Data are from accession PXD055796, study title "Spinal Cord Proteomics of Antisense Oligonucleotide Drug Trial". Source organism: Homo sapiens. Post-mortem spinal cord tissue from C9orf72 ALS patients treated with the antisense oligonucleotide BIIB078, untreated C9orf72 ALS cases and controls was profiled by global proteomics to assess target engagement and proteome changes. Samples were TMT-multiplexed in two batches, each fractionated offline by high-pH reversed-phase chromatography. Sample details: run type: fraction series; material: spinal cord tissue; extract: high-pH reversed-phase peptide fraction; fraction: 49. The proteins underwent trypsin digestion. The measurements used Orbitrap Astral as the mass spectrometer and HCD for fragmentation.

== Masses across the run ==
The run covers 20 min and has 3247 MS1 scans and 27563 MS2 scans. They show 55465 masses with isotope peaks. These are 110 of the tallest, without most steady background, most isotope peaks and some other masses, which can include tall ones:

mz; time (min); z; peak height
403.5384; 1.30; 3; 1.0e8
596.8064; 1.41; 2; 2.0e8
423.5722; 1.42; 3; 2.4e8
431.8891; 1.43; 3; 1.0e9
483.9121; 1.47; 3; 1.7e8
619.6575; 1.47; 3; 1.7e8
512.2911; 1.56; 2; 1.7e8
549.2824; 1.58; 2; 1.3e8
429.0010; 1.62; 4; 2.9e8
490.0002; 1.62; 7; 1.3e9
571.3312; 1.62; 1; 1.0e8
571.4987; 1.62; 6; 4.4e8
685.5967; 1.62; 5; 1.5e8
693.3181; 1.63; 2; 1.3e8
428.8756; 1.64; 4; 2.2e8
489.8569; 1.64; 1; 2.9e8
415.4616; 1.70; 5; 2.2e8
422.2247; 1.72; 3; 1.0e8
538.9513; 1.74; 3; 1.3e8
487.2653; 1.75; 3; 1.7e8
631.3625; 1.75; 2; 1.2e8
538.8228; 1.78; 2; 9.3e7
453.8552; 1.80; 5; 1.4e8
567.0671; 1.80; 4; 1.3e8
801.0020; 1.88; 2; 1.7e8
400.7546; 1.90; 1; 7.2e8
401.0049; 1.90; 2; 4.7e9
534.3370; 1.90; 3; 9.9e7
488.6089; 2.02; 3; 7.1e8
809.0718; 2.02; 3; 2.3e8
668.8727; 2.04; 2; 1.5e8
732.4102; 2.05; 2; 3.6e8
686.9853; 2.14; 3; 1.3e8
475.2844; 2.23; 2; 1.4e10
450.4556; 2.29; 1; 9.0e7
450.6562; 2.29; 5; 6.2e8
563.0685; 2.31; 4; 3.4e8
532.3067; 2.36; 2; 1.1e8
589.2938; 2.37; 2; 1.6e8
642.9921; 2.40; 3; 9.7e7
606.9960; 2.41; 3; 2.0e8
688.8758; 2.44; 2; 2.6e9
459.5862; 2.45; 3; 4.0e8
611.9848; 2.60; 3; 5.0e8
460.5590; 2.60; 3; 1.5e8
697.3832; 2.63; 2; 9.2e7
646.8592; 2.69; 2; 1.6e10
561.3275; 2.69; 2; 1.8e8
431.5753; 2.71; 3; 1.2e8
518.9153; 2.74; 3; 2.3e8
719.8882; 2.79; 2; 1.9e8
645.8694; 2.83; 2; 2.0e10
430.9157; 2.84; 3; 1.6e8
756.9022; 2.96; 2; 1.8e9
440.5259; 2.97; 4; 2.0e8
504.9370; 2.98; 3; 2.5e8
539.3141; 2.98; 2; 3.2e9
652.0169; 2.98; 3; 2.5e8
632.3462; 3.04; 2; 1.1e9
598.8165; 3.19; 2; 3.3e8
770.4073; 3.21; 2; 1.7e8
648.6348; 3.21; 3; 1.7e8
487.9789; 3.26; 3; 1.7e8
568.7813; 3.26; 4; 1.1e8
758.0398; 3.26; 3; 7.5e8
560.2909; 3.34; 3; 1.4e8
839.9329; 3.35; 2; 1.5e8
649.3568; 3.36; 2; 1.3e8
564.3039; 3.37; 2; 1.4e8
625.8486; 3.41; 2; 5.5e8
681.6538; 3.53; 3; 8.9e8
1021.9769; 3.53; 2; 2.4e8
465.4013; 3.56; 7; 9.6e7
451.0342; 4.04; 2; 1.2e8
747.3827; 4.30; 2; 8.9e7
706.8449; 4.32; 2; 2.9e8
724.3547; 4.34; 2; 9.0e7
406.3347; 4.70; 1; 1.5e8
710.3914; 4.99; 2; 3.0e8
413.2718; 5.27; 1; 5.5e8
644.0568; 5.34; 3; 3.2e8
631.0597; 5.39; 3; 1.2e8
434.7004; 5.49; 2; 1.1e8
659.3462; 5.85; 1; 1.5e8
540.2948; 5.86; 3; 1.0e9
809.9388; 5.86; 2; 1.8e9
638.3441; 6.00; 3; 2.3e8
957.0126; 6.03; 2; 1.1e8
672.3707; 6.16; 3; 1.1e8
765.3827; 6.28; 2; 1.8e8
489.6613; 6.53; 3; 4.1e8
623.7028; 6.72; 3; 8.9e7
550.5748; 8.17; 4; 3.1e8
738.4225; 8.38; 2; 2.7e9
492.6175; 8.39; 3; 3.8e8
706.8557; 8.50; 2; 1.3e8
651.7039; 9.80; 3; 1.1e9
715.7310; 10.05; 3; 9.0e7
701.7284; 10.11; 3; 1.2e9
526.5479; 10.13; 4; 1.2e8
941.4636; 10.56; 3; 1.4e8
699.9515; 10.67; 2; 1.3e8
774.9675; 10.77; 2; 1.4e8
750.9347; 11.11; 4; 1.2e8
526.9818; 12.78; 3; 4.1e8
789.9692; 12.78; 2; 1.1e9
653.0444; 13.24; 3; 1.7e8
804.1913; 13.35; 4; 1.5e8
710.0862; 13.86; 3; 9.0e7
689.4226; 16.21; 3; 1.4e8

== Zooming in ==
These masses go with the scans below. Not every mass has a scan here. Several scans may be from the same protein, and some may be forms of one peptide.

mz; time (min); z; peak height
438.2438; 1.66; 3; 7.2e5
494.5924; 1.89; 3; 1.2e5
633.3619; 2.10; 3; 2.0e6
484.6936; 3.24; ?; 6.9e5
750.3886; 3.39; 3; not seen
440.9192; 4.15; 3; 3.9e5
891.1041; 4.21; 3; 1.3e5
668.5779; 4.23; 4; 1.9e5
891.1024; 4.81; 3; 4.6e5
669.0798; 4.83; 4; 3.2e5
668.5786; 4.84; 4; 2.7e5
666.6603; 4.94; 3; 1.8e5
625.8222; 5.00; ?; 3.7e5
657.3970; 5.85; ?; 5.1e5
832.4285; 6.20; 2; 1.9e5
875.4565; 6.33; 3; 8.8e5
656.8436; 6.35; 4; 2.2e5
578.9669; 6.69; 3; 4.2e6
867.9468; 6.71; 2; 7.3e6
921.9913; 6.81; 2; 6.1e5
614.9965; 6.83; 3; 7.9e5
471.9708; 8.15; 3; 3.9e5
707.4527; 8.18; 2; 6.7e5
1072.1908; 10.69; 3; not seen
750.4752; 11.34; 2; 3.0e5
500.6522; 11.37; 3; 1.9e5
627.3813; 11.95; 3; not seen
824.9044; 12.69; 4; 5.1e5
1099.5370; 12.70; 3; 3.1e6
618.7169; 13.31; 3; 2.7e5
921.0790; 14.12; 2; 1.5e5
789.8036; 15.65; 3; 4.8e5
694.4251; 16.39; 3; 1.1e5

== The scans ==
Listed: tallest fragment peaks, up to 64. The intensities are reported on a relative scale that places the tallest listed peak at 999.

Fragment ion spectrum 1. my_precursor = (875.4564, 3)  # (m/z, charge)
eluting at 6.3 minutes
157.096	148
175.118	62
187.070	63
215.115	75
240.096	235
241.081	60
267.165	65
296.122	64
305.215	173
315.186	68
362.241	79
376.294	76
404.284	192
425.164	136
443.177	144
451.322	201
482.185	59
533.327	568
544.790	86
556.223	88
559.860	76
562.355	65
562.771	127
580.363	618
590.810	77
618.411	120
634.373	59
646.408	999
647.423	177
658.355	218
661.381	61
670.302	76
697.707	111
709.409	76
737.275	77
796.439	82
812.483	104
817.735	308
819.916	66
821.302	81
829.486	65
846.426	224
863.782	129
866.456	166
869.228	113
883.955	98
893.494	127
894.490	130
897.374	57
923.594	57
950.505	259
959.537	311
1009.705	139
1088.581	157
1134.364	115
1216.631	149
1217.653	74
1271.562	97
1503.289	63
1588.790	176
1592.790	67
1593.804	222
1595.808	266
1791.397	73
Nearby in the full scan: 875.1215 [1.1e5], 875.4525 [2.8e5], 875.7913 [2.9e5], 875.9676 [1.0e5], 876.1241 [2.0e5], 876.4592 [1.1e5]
What each peak is: y1 +K[TMTpro] (451.32), y2 +E (580.36), y3 +E (709.41), y4 +S (796.44), y5 +P (893.49), y6 +G (950.51), b1 +[TMTpro]-V (404.28), b2 +E (533.33), b3 +L (646.41), b6 +PSE (959.54), b7 +E (1088.58), b8 +Q (1216.63), y2-18 (562.36), b5-18 (812.48), a1 (376.29), a3 (618.41), internal-PSEE (443.18), internal-PSEEQV (670.30), cleaved tag (305.22), y5 iso1 (894.49)
Potential peptides:
#1 [TMTpro]-VELPSEEQVSGSQGPSEEK[TMTpro] [0.99]

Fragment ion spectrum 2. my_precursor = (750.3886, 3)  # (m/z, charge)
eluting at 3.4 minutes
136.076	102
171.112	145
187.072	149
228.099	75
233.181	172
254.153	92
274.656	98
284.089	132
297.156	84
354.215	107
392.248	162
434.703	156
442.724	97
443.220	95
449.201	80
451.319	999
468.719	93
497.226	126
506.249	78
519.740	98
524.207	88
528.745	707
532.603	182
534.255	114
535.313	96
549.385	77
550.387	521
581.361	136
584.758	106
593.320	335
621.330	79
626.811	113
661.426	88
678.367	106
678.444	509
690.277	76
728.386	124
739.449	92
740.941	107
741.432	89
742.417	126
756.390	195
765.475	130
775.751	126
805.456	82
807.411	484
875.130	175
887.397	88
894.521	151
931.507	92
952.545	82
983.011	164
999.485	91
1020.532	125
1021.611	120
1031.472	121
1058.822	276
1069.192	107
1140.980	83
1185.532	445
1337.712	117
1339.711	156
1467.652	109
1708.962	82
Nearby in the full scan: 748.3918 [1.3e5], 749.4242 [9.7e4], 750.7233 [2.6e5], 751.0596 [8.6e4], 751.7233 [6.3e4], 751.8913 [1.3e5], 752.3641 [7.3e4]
What each peak is: y1 +K[TMTpro] (451.32), y2 +V (550.39), y3 +Q (678.44), y4 +S (765.48), y5 +E (894.52), b1 +[TMTpro]-S (392.25), b3 +SN (593.32), b4 +Y (756.39), b8 (1185.53), y3-17 (661.43), b11-17 (1467.65), a4 (728.39), imm(Y) (136.08)
Potential peptides:
#1 [TMTpro]-SSNYENGEIGESQVK[TMTpro] [0.99]

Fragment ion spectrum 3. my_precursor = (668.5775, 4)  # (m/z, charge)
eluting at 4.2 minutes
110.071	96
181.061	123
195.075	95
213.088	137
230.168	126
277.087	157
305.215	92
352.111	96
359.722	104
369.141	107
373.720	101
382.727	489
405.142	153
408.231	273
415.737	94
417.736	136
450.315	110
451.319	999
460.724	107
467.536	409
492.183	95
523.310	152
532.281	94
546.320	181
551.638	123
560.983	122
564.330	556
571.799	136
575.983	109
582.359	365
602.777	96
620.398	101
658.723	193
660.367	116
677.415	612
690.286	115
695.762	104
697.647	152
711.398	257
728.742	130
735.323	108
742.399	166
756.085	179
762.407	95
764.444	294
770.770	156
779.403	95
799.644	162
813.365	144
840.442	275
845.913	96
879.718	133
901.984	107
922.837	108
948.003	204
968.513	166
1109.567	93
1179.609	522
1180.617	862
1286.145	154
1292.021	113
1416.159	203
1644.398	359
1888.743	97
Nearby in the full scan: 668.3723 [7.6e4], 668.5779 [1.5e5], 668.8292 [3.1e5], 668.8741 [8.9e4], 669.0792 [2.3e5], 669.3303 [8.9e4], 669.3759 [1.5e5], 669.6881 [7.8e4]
What each peak is: y1 +K[TMTpro] (451.32), y2 +M (582.36), y3 +E (711.40), y4 +E (840.44), b3 +[TMTpro]-SAT (564.33), b4 +L (677.42), b5 +S (764.44), b3-18 (546.32), internal-EM[Oxidation]Q (405.14), cleaved tag (305.22)
Potential peptides:
#1 [TMTpro]-SATLSSTESTASEM[Oxidation]QEEMK[TMTpro] [0.90]

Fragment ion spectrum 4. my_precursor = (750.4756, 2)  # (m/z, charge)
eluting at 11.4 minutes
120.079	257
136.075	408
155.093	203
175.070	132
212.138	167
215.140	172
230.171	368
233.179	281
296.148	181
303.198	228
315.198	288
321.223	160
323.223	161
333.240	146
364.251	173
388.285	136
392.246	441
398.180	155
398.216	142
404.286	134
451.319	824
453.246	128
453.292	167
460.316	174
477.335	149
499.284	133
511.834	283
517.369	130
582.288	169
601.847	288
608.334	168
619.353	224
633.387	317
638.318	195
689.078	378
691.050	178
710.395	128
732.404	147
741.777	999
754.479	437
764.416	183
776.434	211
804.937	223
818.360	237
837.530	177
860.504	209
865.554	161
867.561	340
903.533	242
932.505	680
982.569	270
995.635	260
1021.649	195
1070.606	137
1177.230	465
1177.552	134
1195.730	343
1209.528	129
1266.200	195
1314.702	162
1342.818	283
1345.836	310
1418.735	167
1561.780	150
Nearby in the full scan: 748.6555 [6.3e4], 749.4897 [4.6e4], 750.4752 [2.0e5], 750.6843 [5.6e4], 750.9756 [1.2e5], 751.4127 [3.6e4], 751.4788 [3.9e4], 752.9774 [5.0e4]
What each peak is: y1 +K[TMTpro] (451.32), y4 +FGV (754.48), y5 +I (867.56), b1 +[TMTpro]-S (392.25), b4 +LGA (633.39), a1 (364.25), a2 (477.34), imm(F) (120.08)
Potential peptides:
#1 [TMTpro]-SLGAIFGVK[TMTpro] [0.99]

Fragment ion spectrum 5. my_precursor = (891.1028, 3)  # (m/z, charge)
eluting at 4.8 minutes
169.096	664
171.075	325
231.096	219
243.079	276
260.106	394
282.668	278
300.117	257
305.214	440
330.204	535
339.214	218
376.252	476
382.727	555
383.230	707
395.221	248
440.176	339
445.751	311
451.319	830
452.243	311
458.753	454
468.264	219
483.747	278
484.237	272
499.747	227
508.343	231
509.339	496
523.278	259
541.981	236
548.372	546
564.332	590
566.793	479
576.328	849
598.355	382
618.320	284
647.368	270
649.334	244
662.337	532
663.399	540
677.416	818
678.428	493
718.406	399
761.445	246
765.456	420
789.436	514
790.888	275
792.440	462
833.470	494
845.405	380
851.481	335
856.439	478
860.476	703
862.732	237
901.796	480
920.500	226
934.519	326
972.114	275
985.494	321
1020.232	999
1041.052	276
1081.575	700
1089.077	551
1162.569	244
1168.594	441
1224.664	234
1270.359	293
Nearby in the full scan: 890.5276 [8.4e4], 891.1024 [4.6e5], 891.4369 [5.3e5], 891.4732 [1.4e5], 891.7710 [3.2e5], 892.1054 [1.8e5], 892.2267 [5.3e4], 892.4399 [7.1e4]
The same neutral mass as scan 3, at another charge. A modification may sit on another residue here, which would move the fragments between the two sites. Recurring here: that scan's b3, b4 and y1.
What each peak is: y1 +K[TMTpro] (451.32), y2 +M[Oxidation] (598.36), y4 +EE (856.44), b3 +[TMTpro]-SAT (564.33), b4 +L (677.42), b6 +SS (851.48), b8 +TE (1081.58), b9 +S (1168.59), y3-64 (663.40), y4-64 (792.44), y5-64 (920.50), y5-18^2 (483.75), y5-17^2 (484.24), b6-18 (833.47), b7-18 (934.52), cleaved tag (305.21)
Potential peptides:
#1 [TMTpro]-SATLSSTESTASEMQEEM[Oxidation]K[TMTpro] [0.90]

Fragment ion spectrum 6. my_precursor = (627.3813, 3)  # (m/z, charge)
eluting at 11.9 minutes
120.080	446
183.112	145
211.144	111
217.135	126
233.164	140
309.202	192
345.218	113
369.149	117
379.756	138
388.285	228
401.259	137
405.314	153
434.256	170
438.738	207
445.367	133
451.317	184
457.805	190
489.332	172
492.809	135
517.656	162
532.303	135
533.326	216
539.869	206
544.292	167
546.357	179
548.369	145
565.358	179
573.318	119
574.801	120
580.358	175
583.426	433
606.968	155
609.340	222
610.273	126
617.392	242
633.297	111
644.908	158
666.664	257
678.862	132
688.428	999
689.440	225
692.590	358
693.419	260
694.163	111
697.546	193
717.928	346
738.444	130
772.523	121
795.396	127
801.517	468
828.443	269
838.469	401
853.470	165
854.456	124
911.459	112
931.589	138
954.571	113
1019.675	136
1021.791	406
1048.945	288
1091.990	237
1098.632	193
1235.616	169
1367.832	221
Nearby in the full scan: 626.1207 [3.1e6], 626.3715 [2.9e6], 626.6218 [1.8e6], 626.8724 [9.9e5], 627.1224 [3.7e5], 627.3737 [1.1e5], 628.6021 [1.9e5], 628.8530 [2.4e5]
What each peak is: y1 +K[TMTpro] (451.32), y2 +N (565.36), y3 +Q (693.42), b3 +[TMTpro]-GLA (546.36), b4 +A (617.39), b5 +A (688.43), b6 +L (801.52)
Potential peptides:
#1 [TMTpro]-GLAAALLLC[Carbamidomethyl]QNK[TMTpro] [0.99]

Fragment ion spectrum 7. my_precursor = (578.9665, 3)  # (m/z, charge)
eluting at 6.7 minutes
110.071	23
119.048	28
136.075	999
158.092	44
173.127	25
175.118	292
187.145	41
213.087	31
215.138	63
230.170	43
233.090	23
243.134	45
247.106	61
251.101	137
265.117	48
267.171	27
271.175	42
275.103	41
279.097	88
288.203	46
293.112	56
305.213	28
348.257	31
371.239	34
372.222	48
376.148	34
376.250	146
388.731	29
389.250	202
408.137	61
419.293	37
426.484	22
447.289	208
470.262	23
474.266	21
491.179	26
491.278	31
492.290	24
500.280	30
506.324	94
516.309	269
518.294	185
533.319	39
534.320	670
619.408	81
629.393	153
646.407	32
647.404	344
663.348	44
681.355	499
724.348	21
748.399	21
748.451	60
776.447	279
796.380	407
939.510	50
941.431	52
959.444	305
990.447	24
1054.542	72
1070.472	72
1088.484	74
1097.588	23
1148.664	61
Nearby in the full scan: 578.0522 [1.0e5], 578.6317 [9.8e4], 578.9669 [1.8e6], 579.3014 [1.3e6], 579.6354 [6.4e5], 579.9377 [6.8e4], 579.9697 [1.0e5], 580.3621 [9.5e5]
What each peak is: y1 +R (175.12), y2 +I (288.20), y3 +T (389.25), y4 +E (518.29), y5 +Y (681.36), y6 +D (796.38), y7 +Y (959.44), y8 +E (1088.48), b1 +[TMTpro]-A (376.25), b2 +A (447.29), b3 +S (534.32), b4 +L (647.40), b5 +E (776.45), b6 +Y (939.51), b7 +D (1054.54), y1-17 (158.09), y2-17 (271.18), y3-18 (371.24), y3-17 (372.22), y4-18 (500.28), y5-18 (663.35), y7-18 (941.43), y8-18 (1070.47), b3-18 (516.31), b4-18 (629.39), a1 (348.26), a2 (419.29), a3 (506.32), a4 (619.41), a5 (748.45), internal-TI-28 (187.15), internal-TI (215.14), internal-LE (243.13), internal-YD-28 (251.10), internal-EY-28 (265.12), internal-EY-18 (275.10), internal-YD (279.10), internal-EY (293.11), internal-EYD (408.14), imm(Y) (136.08), cleaved tag (305.21)
Potential peptides:
#1 [TMTpro]-AASLEYDYETIR [0.99]

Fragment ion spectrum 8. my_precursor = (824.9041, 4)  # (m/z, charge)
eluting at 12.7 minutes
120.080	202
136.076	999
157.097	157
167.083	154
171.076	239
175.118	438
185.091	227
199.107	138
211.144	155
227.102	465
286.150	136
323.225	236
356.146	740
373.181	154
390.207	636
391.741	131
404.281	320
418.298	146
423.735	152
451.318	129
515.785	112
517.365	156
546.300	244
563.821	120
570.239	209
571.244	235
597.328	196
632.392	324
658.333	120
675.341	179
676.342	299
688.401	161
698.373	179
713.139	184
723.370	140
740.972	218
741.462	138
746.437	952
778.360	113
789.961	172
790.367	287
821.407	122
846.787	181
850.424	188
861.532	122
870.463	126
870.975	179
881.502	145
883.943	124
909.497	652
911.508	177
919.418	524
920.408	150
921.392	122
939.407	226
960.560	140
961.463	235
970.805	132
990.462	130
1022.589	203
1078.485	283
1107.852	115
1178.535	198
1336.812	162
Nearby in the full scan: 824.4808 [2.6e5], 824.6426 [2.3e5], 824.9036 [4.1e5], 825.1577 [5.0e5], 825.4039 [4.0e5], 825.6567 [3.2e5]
What each peak is: y1 +R (175.12), y3 +SQ (390.21), y5 +GV (546.30), y6 +E (675.34), y7 +D (790.37), y8 +E (919.42), y9 +A (990.46), y11 +TS (1178.54), b1 +[TMTpro]-V (404.28), b2 +L (517.37), b3 +D (632.39), b4 +N (746.44), b5 +Y (909.50), b6 +L (1022.59), y2-17 (286.15), y3-17 (373.18), y20-18^2 (1078.49), a5 (881.50), internal-GV (157.10), internal-SP-18 (167.08), internal-SP (185.09), internal-PE-28 (199.11), internal-PL (211.14), internal-PE (227.10), internal-PEE (356.15), internal-PEEVD (570.24), imm(Y) (136.08)
Potential peptides:
#1 [TMTpro]-VLDNYLTSPLPEEVDETSAEDEGVSQR [0.99]

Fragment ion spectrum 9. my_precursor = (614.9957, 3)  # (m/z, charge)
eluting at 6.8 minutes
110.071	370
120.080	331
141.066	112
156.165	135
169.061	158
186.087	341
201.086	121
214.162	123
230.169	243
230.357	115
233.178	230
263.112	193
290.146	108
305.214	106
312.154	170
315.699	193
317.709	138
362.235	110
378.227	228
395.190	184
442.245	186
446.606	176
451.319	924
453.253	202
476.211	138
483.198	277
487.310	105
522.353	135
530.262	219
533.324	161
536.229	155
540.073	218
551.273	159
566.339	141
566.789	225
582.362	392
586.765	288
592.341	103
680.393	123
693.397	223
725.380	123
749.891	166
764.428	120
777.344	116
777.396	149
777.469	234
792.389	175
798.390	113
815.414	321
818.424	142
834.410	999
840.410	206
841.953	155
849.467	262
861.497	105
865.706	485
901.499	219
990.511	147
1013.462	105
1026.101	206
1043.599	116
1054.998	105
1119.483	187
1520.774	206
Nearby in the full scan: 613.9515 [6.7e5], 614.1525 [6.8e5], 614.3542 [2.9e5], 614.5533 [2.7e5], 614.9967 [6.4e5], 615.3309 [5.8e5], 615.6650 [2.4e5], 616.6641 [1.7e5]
What each peak is: y1 +K[TMTpro] (451.32), y2 +M (582.36), b2 +[TMTpro]-DL (533.32), b4 +DE (777.40), b5 +G (834.41), y3-18 (693.40), y4-18 (764.43), cleaved tag (305.21)
Potential peptides:
#1 [TMTpro]-DLDEGINAEMK[TMTpro] [0.98]

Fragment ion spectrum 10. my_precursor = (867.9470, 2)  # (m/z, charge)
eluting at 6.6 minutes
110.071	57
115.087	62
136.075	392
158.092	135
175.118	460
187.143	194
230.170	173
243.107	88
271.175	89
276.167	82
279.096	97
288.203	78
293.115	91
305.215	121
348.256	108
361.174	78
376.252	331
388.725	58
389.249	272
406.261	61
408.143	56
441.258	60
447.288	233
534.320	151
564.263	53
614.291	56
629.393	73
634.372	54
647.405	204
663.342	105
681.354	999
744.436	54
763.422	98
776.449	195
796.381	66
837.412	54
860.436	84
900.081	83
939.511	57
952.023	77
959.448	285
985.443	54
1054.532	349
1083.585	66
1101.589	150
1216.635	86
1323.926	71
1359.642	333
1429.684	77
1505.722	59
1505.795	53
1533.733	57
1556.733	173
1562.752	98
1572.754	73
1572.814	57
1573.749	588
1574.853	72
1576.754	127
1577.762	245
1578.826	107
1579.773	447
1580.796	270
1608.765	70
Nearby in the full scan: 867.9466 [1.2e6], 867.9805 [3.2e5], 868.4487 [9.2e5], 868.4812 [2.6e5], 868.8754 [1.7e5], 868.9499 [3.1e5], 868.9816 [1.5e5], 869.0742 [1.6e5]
Same neutral mass as scan 7, at another charge and at about the same time. The peaks in common include scan 7's b6, b7, y1, y2, y3, y5, y6 and y7.
What each peak is: y1 +R (175.12), y2 +I (288.20), y3 +T (389.25), y5 +YE (681.35), y6 +D (796.38), y7 +Y (959.45), y11 (1359.64), b1 +[TMTpro]-A (376.25), b2 +A (447.29), b3 +S (534.32), b4 +L (647.41), b5 +E (776.45), b6 +Y (939.51), b7 +D (1054.53), y1-17 (158.09), y2-17 (271.18), y5-18 (663.34), b4-18 (629.39), b10-18 (1429.68), a1 (348.26), internal-YD (279.10), internal-EY (293.12), imm(Y) (136.08), cleaved tag (305.22)
Potential peptides:
#1 [TMTpro]-AASLEYDYETIR [0.99]

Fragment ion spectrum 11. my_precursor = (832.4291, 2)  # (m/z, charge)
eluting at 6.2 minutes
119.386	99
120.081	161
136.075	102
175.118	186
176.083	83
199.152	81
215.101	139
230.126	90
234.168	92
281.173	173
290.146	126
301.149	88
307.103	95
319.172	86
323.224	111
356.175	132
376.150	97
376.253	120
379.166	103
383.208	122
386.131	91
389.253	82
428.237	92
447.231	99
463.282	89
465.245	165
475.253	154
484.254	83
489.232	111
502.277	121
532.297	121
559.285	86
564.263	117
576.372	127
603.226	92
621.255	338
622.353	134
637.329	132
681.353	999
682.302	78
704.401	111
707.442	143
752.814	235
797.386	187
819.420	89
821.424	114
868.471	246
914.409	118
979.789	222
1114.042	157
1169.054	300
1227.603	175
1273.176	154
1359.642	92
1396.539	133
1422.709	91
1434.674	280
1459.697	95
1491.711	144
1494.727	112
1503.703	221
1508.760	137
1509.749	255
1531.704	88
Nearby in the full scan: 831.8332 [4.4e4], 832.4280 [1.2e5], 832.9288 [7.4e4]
Compared with scan 7, the neutral mass is about 71.03 Da lighter. The peaks in common include scan 7's b1, y1, y3 and y5. Shifted by that mass: that scan's b3 to 463.28 (b2 here), b4 to 576.37 (b3 here), b6 to 868.47 (b5 here).
What each peak is: y1 +R (175.12), y3 +TI (389.25), y5 +YE (681.35), b1 +[TMTpro]-A (376.25), b2 +S (463.28), b3 +L (576.37), b5 +EY (868.47), imm(Y) (136.08)
Potential peptides:
#1 [TMTpro]-ASLEYDYETIR [0.99]

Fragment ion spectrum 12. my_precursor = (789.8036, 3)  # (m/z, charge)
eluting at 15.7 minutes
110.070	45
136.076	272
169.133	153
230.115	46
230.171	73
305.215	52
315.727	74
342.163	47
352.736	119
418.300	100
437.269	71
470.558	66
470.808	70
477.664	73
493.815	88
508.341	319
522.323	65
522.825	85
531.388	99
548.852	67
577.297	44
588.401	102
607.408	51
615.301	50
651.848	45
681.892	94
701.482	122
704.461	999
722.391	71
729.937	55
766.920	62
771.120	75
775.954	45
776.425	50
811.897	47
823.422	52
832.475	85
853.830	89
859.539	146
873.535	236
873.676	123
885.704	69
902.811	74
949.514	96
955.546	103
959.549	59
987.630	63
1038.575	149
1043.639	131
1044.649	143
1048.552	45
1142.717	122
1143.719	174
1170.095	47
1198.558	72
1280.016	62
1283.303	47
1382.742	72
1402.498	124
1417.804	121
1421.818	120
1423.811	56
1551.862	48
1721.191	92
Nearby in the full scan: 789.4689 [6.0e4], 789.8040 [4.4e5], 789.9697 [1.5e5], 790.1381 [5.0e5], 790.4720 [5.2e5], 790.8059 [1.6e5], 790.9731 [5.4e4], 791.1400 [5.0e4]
What each peak is: y2 +GK[TMTpro] (508.34), y3 +V (607.41), y4 +P (704.46), y4^2 (352.74), b1 +[TMTpro]-I (418.30), b2 +L (531.39), b3 +G (588.40), b4 +L (701.48), b6 +GD (873.54), b8 +LG (1043.64), b9 +V (1142.72), imm(Y) (136.08), cleaved tag (305.22), b8 iso1 (1044.65)
Potential peptides:
#1 [TMTpro]-ILGLGDLGVYGMGIPVGK[TMTpro] [0.99]

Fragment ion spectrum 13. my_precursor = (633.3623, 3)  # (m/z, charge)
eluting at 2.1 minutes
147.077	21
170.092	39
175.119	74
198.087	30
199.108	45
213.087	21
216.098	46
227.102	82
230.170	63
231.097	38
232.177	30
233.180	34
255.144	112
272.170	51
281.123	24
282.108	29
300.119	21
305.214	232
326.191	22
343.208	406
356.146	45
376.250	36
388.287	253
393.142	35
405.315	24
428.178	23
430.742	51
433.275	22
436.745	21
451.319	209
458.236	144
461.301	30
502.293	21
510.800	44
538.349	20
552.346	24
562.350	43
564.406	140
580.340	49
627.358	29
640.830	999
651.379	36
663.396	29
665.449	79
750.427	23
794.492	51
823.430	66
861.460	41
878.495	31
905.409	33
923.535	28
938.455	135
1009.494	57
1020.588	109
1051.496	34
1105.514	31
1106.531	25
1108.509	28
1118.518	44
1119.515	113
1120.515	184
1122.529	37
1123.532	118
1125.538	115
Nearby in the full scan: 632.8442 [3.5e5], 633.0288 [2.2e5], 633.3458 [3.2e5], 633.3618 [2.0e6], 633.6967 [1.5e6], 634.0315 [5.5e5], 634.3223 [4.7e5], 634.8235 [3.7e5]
What each peak is: y1 +K[TMTpro] (451.32), y2 +L (564.41), y3 +T (665.45), y4 +E (794.49), y5 +E (923.54), y6 +P (1020.59), y6^2 (510.80), b2 +QS (216.10), b5 +TEK[TMTpro] (878.50), b2-18 (198.09), b3-17 (300.12), b4-18 (428.18), b5-17 (861.46), b5-18^2 (430.74), p-18^3 (627.36), cleaved tag (305.21)
Potential peptides:
#1 QSTEK[TMTpro]PEETLK[TMTpro] [0.99]

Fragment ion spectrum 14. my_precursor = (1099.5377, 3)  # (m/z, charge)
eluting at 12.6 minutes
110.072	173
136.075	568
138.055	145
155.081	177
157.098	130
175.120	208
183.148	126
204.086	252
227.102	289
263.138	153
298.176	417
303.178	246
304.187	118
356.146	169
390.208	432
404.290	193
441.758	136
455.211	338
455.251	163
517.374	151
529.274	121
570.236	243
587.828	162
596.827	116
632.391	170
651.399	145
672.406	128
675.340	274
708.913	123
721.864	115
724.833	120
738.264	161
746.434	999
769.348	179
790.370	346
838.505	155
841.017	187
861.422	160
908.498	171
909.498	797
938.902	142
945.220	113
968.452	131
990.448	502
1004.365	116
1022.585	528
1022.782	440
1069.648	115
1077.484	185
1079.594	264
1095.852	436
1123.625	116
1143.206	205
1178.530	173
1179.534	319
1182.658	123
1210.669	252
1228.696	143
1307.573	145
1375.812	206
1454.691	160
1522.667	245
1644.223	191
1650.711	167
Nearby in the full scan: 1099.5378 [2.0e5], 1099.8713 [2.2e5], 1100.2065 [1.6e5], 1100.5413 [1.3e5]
The same neutral mass as scan 8, in a different charge state and at about the same time. Shared peaks include scan 8's b5, b6, y1, y3, y6, y7, y9 and y11.
What each peak is: y1 +R (175.12), y2 +Q (303.18), y3 +S (390.21), y6 +EGV (675.34), y7 +D (790.37), y9 +AE (990.45), y10 +S (1077.48), y11 +T (1178.53), y12 +E (1307.57), y15 +EVD (1650.71), y17^2 +PE (938.90), b1 +[TMTpro]-V (404.29), b2 +L (517.37), b3 +D (632.39), b4 +N (746.43), b5 +Y (909.50), b6 +L (1022.59), b7 +T (1123.63), b8 +S (1210.67), y5-17 (529.27), internal-GV (157.10), internal-PE (227.10), internal-SPL (298.18), internal-PEE (356.15), internal-PEEV (455.21), imm(Y) (136.08)
Potential peptides:
#1 [TMTpro]-VLDNYLTSPLPEEVDETSAEDEGVSQR [0.99]

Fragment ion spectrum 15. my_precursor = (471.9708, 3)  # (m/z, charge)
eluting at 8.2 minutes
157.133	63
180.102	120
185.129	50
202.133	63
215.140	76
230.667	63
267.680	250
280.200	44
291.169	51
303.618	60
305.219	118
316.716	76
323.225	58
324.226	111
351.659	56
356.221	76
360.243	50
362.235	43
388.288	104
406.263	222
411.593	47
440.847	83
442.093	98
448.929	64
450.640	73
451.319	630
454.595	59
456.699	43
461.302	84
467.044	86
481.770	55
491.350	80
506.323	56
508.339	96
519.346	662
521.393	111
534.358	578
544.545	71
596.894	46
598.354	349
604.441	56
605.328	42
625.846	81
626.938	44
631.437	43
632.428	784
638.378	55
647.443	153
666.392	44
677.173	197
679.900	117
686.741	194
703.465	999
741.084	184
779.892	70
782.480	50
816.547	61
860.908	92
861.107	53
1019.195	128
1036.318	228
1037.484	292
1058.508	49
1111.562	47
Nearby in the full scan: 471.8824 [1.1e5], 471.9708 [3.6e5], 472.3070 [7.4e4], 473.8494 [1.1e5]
What each peak is: y1 +K[TMTpro] (451.32), y2 +M[Oxidation] (598.35), y3^2 +L (356.22), y4 +A (782.48), b1 +[TMTpro]-T (406.26), b2 +I (519.35), b3 +L (632.43), b4 +A (703.47), b5 +L (816.55), y2-64 (534.36), y2-17^2 (291.17), y3-64 (647.44), a2 (491.35), a3 (604.44), p-64^3 (450.64), internal-LA-28 (157.13), internal-LA (185.13)
Potential peptides:
#1 [TMTpro]-TILALM[Oxidation]K[TMTpro] [0.99]

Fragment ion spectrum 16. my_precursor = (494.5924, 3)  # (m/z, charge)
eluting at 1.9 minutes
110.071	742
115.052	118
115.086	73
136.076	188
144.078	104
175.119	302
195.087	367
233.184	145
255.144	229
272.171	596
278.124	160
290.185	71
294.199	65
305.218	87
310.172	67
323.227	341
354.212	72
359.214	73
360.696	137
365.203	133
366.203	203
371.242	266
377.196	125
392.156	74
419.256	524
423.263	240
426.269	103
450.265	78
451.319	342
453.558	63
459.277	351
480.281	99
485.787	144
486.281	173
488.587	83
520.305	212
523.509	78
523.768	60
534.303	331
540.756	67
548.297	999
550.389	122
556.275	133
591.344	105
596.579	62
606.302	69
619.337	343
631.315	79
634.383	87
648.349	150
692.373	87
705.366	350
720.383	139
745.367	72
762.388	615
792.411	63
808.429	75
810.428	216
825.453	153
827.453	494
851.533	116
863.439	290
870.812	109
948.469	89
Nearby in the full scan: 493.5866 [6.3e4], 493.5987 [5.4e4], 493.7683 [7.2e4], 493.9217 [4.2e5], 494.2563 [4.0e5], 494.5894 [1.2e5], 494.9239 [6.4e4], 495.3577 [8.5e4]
What each peak is: y1 +R (175.12), y2 +P (272.17), y3 +V (371.24), y4 +Y (534.30), y5 +N (648.35), y6 +G (705.37), y7 +G (762.39), y8 +T (863.44), b1 +[TMTpro]-N (419.26), b2 +E (548.30), b3 +A (619.34), b4 +T (720.38), b7 +GGN (948.47), y2-17 (255.14), y3-17 (354.21), y5-17 (631.32), y7-17 (745.37), a2 (520.31), a3 (591.34), p-18^3 (488.59), internal-GGNY (392.16), imm(Y) (136.08)
Potential peptides:
#1 [TMTpro]-NEATGGNYVPR [0.99]

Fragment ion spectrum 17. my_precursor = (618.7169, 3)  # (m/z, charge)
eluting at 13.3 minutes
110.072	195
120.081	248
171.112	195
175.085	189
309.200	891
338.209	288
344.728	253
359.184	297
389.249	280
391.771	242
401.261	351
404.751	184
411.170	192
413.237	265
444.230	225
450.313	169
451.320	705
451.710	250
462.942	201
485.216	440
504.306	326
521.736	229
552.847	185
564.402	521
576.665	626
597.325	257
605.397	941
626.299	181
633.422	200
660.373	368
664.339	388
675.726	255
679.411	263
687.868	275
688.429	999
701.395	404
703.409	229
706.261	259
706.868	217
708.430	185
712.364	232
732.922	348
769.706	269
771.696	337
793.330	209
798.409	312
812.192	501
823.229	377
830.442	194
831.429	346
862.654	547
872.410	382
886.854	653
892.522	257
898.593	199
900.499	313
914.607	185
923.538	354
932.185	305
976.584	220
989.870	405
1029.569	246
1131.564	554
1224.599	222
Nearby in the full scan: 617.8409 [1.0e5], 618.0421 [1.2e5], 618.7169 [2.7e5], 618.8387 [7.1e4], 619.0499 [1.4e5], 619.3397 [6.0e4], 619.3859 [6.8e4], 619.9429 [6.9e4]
What each peak is: y1 +K[TMTpro] (451.32), y2 +L (564.40), b2 +[TMTpro]-AQ (504.31), b4 +LA (688.43), b6 +IL (914.61), y3-18 (633.42)
Potential peptides:
#1 [TMTpro]-AQLAILGMTSLK[TMTpro] [0.90]

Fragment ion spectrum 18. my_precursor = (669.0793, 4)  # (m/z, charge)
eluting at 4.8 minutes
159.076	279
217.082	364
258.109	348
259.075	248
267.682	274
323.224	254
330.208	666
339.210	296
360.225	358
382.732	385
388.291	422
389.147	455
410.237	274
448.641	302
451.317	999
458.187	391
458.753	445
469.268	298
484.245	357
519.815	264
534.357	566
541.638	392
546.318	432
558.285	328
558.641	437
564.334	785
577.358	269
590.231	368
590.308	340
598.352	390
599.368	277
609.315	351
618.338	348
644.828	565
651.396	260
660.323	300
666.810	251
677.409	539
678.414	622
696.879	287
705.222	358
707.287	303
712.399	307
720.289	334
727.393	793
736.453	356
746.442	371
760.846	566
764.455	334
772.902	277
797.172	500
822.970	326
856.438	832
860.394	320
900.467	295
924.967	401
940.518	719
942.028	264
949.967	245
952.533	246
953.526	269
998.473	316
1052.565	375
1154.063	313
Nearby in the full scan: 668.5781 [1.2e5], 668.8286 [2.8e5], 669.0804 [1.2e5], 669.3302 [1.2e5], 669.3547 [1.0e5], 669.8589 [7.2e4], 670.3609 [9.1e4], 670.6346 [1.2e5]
What each peak is: y1 +K[TMTpro] (451.32), y2 +M[Oxidation] (598.35), y3 +E (727.39), y4 +E (856.44), y12^2 (860.39), b3 +[TMTpro]-SAT (564.33), b4 +L (677.41), b5 +S (764.46), b7 +ST (952.53), y2-64 (534.36), y5-17^2 (484.25), b3-18 (546.32), b5-18 (746.44), a5 (736.45), internal-EMQ (389.15), b4 iso1 (678.41)
Potential peptides:
#1 [TMTpro]-SATLSSTESTASEMQEEM[Oxidation]K[TMTpro] as its M+2 isotope [0.90]

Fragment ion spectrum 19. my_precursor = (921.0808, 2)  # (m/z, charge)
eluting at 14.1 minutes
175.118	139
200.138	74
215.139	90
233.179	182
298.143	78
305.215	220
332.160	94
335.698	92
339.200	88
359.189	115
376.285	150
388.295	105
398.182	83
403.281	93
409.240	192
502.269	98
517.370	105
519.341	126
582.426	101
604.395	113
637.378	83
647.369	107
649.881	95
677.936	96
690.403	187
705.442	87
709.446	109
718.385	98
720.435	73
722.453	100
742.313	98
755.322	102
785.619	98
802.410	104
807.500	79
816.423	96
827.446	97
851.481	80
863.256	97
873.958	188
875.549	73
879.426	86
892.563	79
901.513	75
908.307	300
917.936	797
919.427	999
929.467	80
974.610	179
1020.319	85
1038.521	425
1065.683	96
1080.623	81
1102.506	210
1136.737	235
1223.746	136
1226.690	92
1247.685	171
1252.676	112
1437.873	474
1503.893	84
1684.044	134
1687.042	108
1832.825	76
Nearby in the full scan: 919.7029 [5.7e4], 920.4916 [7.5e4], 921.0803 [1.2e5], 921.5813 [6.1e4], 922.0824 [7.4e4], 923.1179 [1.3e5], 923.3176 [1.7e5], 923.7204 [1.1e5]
What each peak is: y1 +R (175.12), y11 (1065.68), y15 (1437.87), b2 +[TMTpro]-VL (517.37), b3 +S (604.40), b4 +T (705.44), b6 +AV (875.55), b7 +V (974.61), y7-17 (722.45), a1 (376.29), cleaved tag (305.22)
Potential peptides:
#1 [TMTpro]-VLSTAVVGAPLLLGAR [0.99]

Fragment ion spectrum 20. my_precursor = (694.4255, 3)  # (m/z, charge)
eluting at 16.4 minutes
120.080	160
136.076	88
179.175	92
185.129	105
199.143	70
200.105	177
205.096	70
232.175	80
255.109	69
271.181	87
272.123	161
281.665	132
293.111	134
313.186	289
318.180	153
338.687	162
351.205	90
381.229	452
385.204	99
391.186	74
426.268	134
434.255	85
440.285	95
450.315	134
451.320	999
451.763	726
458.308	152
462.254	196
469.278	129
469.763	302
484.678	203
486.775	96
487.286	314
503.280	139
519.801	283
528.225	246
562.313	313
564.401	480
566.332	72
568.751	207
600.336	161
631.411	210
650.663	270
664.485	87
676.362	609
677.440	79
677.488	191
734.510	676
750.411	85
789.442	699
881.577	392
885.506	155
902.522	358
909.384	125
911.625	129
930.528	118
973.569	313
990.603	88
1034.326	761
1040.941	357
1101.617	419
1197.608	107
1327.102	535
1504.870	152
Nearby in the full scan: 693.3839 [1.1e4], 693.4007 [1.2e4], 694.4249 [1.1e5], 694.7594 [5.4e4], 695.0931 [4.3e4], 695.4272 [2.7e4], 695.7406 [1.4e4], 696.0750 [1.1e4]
What each peak is: y1 +K[TMTpro] (451.32), y2 +L (564.40), y3 +I (677.49), y4 +G (734.51), y5 +F (881.58), b1 +[TMTpro]-E (434.26), b2 +Q (562.31), b3 +N (676.36), b4 +I (789.44), b5 +L (902.52), b6 +A (973.57), b7 +Q (1101.62), b5-17 (885.51), internal-LAQ (313.19), internal-FGI (318.18), internal-ILAQ (426.27), internal-QNIL (469.28), imm(F) (120.08)
Potential peptides:
#1 [TMTpro]-EQNILAQVFGILK[TMTpro] [0.99]

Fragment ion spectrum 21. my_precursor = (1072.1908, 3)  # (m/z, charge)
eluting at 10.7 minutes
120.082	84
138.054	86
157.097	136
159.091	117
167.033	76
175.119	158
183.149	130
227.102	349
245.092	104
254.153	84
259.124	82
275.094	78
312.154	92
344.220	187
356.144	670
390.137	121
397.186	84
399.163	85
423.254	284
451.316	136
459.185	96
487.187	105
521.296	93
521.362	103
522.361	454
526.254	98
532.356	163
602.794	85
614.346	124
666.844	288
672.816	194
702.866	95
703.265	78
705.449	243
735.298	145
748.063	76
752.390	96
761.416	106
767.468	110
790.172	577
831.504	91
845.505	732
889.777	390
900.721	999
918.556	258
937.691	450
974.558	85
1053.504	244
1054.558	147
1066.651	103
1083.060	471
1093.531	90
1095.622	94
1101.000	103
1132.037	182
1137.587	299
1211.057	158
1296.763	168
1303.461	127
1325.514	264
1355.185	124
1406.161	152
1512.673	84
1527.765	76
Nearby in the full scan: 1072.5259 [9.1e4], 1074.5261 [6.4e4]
What each peak is: y1 +K[TMTpro] (451.32), y2 +A (522.36), y5 +PPE (845.51), y5^2 (423.25), b4 (705.45), b7 +AAA (918.56), y19-18^2 (1211.06), imm(F) (120.08)
Potential peptides:
#1 [TMTpro]-TLSVAAAFNEDEDSEPEEMPPEAK[TMTpro] [0.55]

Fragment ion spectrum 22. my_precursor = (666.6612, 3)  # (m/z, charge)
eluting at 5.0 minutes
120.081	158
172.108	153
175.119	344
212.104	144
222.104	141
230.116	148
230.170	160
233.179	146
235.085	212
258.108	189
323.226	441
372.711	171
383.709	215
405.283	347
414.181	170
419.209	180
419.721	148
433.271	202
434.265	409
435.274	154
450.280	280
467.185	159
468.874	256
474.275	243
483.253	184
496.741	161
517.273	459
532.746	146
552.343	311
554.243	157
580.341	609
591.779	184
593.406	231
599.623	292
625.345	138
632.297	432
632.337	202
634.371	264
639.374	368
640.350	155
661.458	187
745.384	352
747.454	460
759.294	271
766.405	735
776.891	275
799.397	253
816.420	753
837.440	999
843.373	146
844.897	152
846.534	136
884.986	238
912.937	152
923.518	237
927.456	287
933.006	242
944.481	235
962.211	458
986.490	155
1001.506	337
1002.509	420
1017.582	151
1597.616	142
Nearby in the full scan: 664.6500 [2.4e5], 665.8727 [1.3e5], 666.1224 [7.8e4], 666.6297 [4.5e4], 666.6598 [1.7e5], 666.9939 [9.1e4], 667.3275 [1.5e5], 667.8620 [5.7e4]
What each peak is: y1 +R (175.12), y4 +VNE (517.27), y5 +D (632.30), y6 +L (745.38), y7 +A (816.42), y8 +Q (944.48), y9 +G (1001.51), b1 +[TMTpro]-Q (433.27), b2 +F (580.34), b4 +AD (766.41), b5 +A (837.44), y7-17 (799.40), y8-17 (927.46), a1 (405.28), a2 (552.34), internal-ADA (258.11), imm(F) (120.08), y9 iso1 (1002.51)
Potential peptides:
#1 [TMTpro]-QFADAC[Carbamidomethyl]GQALDVNER [0.99]

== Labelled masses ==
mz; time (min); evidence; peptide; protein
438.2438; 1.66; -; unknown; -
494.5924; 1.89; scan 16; [TMTpro]-NEATGGNYVPR; TUBB4A
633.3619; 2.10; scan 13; QSTEK[TMTpro]PEETLK[TMTpro]; AKAP12
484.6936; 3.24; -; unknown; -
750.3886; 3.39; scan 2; [TMTpro]-SSNYENGEIGESQVK[TMTpro]; ITPR2
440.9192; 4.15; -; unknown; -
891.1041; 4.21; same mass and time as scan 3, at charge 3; [TMTpro]-SATLSSTESTASEM[Oxidation]QEEMK[TMTpro]; AKAP12
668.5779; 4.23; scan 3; [TMTpro]-SATLSSTESTASEM[Oxidation]QEEMK[TMTpro]; AKAP12
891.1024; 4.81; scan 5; [TMTpro]-SATLSSTESTASEMQEEM[Oxidation]K[TMTpro]; AKAP12
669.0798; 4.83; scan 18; [TMTpro]-SATLSSTESTASEMQEEM[Oxidation]K[TMTpro] as its M+2 isotope; AKAP12
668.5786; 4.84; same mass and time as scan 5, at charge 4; [TMTpro]-SATLSSTESTASEMQEEM[Oxidation]K[TMTpro]; AKAP12
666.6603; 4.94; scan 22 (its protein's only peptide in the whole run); [TMTpro]-QFADAC[Carbamidomethyl]GQALDVNER; DOCK10 (rests on one peptide)
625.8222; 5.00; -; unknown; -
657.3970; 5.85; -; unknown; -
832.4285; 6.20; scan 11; [TMTpro]-ASLEYDYETIR; MBOAT7
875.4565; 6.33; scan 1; [TMTpro]-VELPSEEQVSGSQGPSEEK[TMTpro]; AKAP12
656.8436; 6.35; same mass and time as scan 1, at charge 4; [TMTpro]-VELPSEEQVSGSQGPSEEK[TMTpro]; AKAP12
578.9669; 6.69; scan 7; [TMTpro]-AASLEYDYETIR; MBOAT7
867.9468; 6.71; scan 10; [TMTpro]-AASLEYDYETIR; MBOAT7
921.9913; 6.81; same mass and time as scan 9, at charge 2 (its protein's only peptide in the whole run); [TMTpro]-DLDEGINAEMK[TMTpro]; CDH20 (rests on one peptide)
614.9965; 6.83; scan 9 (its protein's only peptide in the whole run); [TMTpro]-DLDEGINAEMK[TMTpro]; CDH20 (rests on one peptide)
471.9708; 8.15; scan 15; [TMTpro]-TILALM[Oxidation]K[TMTpro]; ANXA11
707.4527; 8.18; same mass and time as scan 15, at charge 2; [TMTpro]-TILALM[Oxidation]K[TMTpro]; ANXA11
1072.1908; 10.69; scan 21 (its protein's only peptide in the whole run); [TMTpro]-TLSVAAAFNEDEDSEPEEMPPEAK[TMTpro] (uncertain); PCNP, if the peptide is right (rests on one peptide)
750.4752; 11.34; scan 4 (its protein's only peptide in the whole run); [TMTpro]-SLGAIFGVK[TMTpro]; SQOR (rests on one peptide)
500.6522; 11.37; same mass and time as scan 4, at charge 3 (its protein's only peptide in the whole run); [TMTpro]-SLGAIFGVK[TMTpro]; SQOR (rests on one peptide)
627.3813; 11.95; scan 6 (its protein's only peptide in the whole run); [TMTpro]-GLAAALLLC[Carbamidomethyl]QNK[TMTpro]; SART1 (rests on one peptide)
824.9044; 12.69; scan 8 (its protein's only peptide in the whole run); [TMTpro]-VLDNYLTSPLPEEVDETSAEDEGVSQR; CLIC1 (rests on one peptide)
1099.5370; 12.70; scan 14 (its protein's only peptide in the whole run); [TMTpro]-VLDNYLTSPLPEEVDETSAEDEGVSQR; CLIC1 (rests on one peptide)
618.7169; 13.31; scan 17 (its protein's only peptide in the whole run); [TMTpro]-AQLAILGMTSLK[TMTpro]; LONRF2 (rests on one peptide)
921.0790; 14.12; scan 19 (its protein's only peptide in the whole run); [TMTpro]-VLSTAVVGAPLLLGAR; ADCK5 (rests on one peptide)
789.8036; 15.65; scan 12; [TMTpro]-ILGLGDLGVYGMGIPVGK[TMTpro]; ME2
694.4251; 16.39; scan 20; [TMTpro]-EQNILAQVFGILK[TMTpro]; ITPR2

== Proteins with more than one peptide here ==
- Scans 1, 3, 5, 13 and 18: 3 peptides of A-kinase anchor protein 12 (AKAP12, Q02952). These scans cover residues 234-244, 377-395 and 640-658 of its 1782 residues.
- Scans 2 and 20: 2 peptides of Inositol 1,4,5-trisphosphate-gated calcium channel ITPR2 (ITPR2, Q14571). These scans cover residues 511-523 and 1133-1147 of its 2701 residues.
- Scans 7, 10 and 11: 2 peptides of Membrane-bound acylglycerophosphatidylinositol O-acyltransferase MBOAT7 (MBOAT7, Q96N66). These scans cover residues 289-300 of its 472 residues.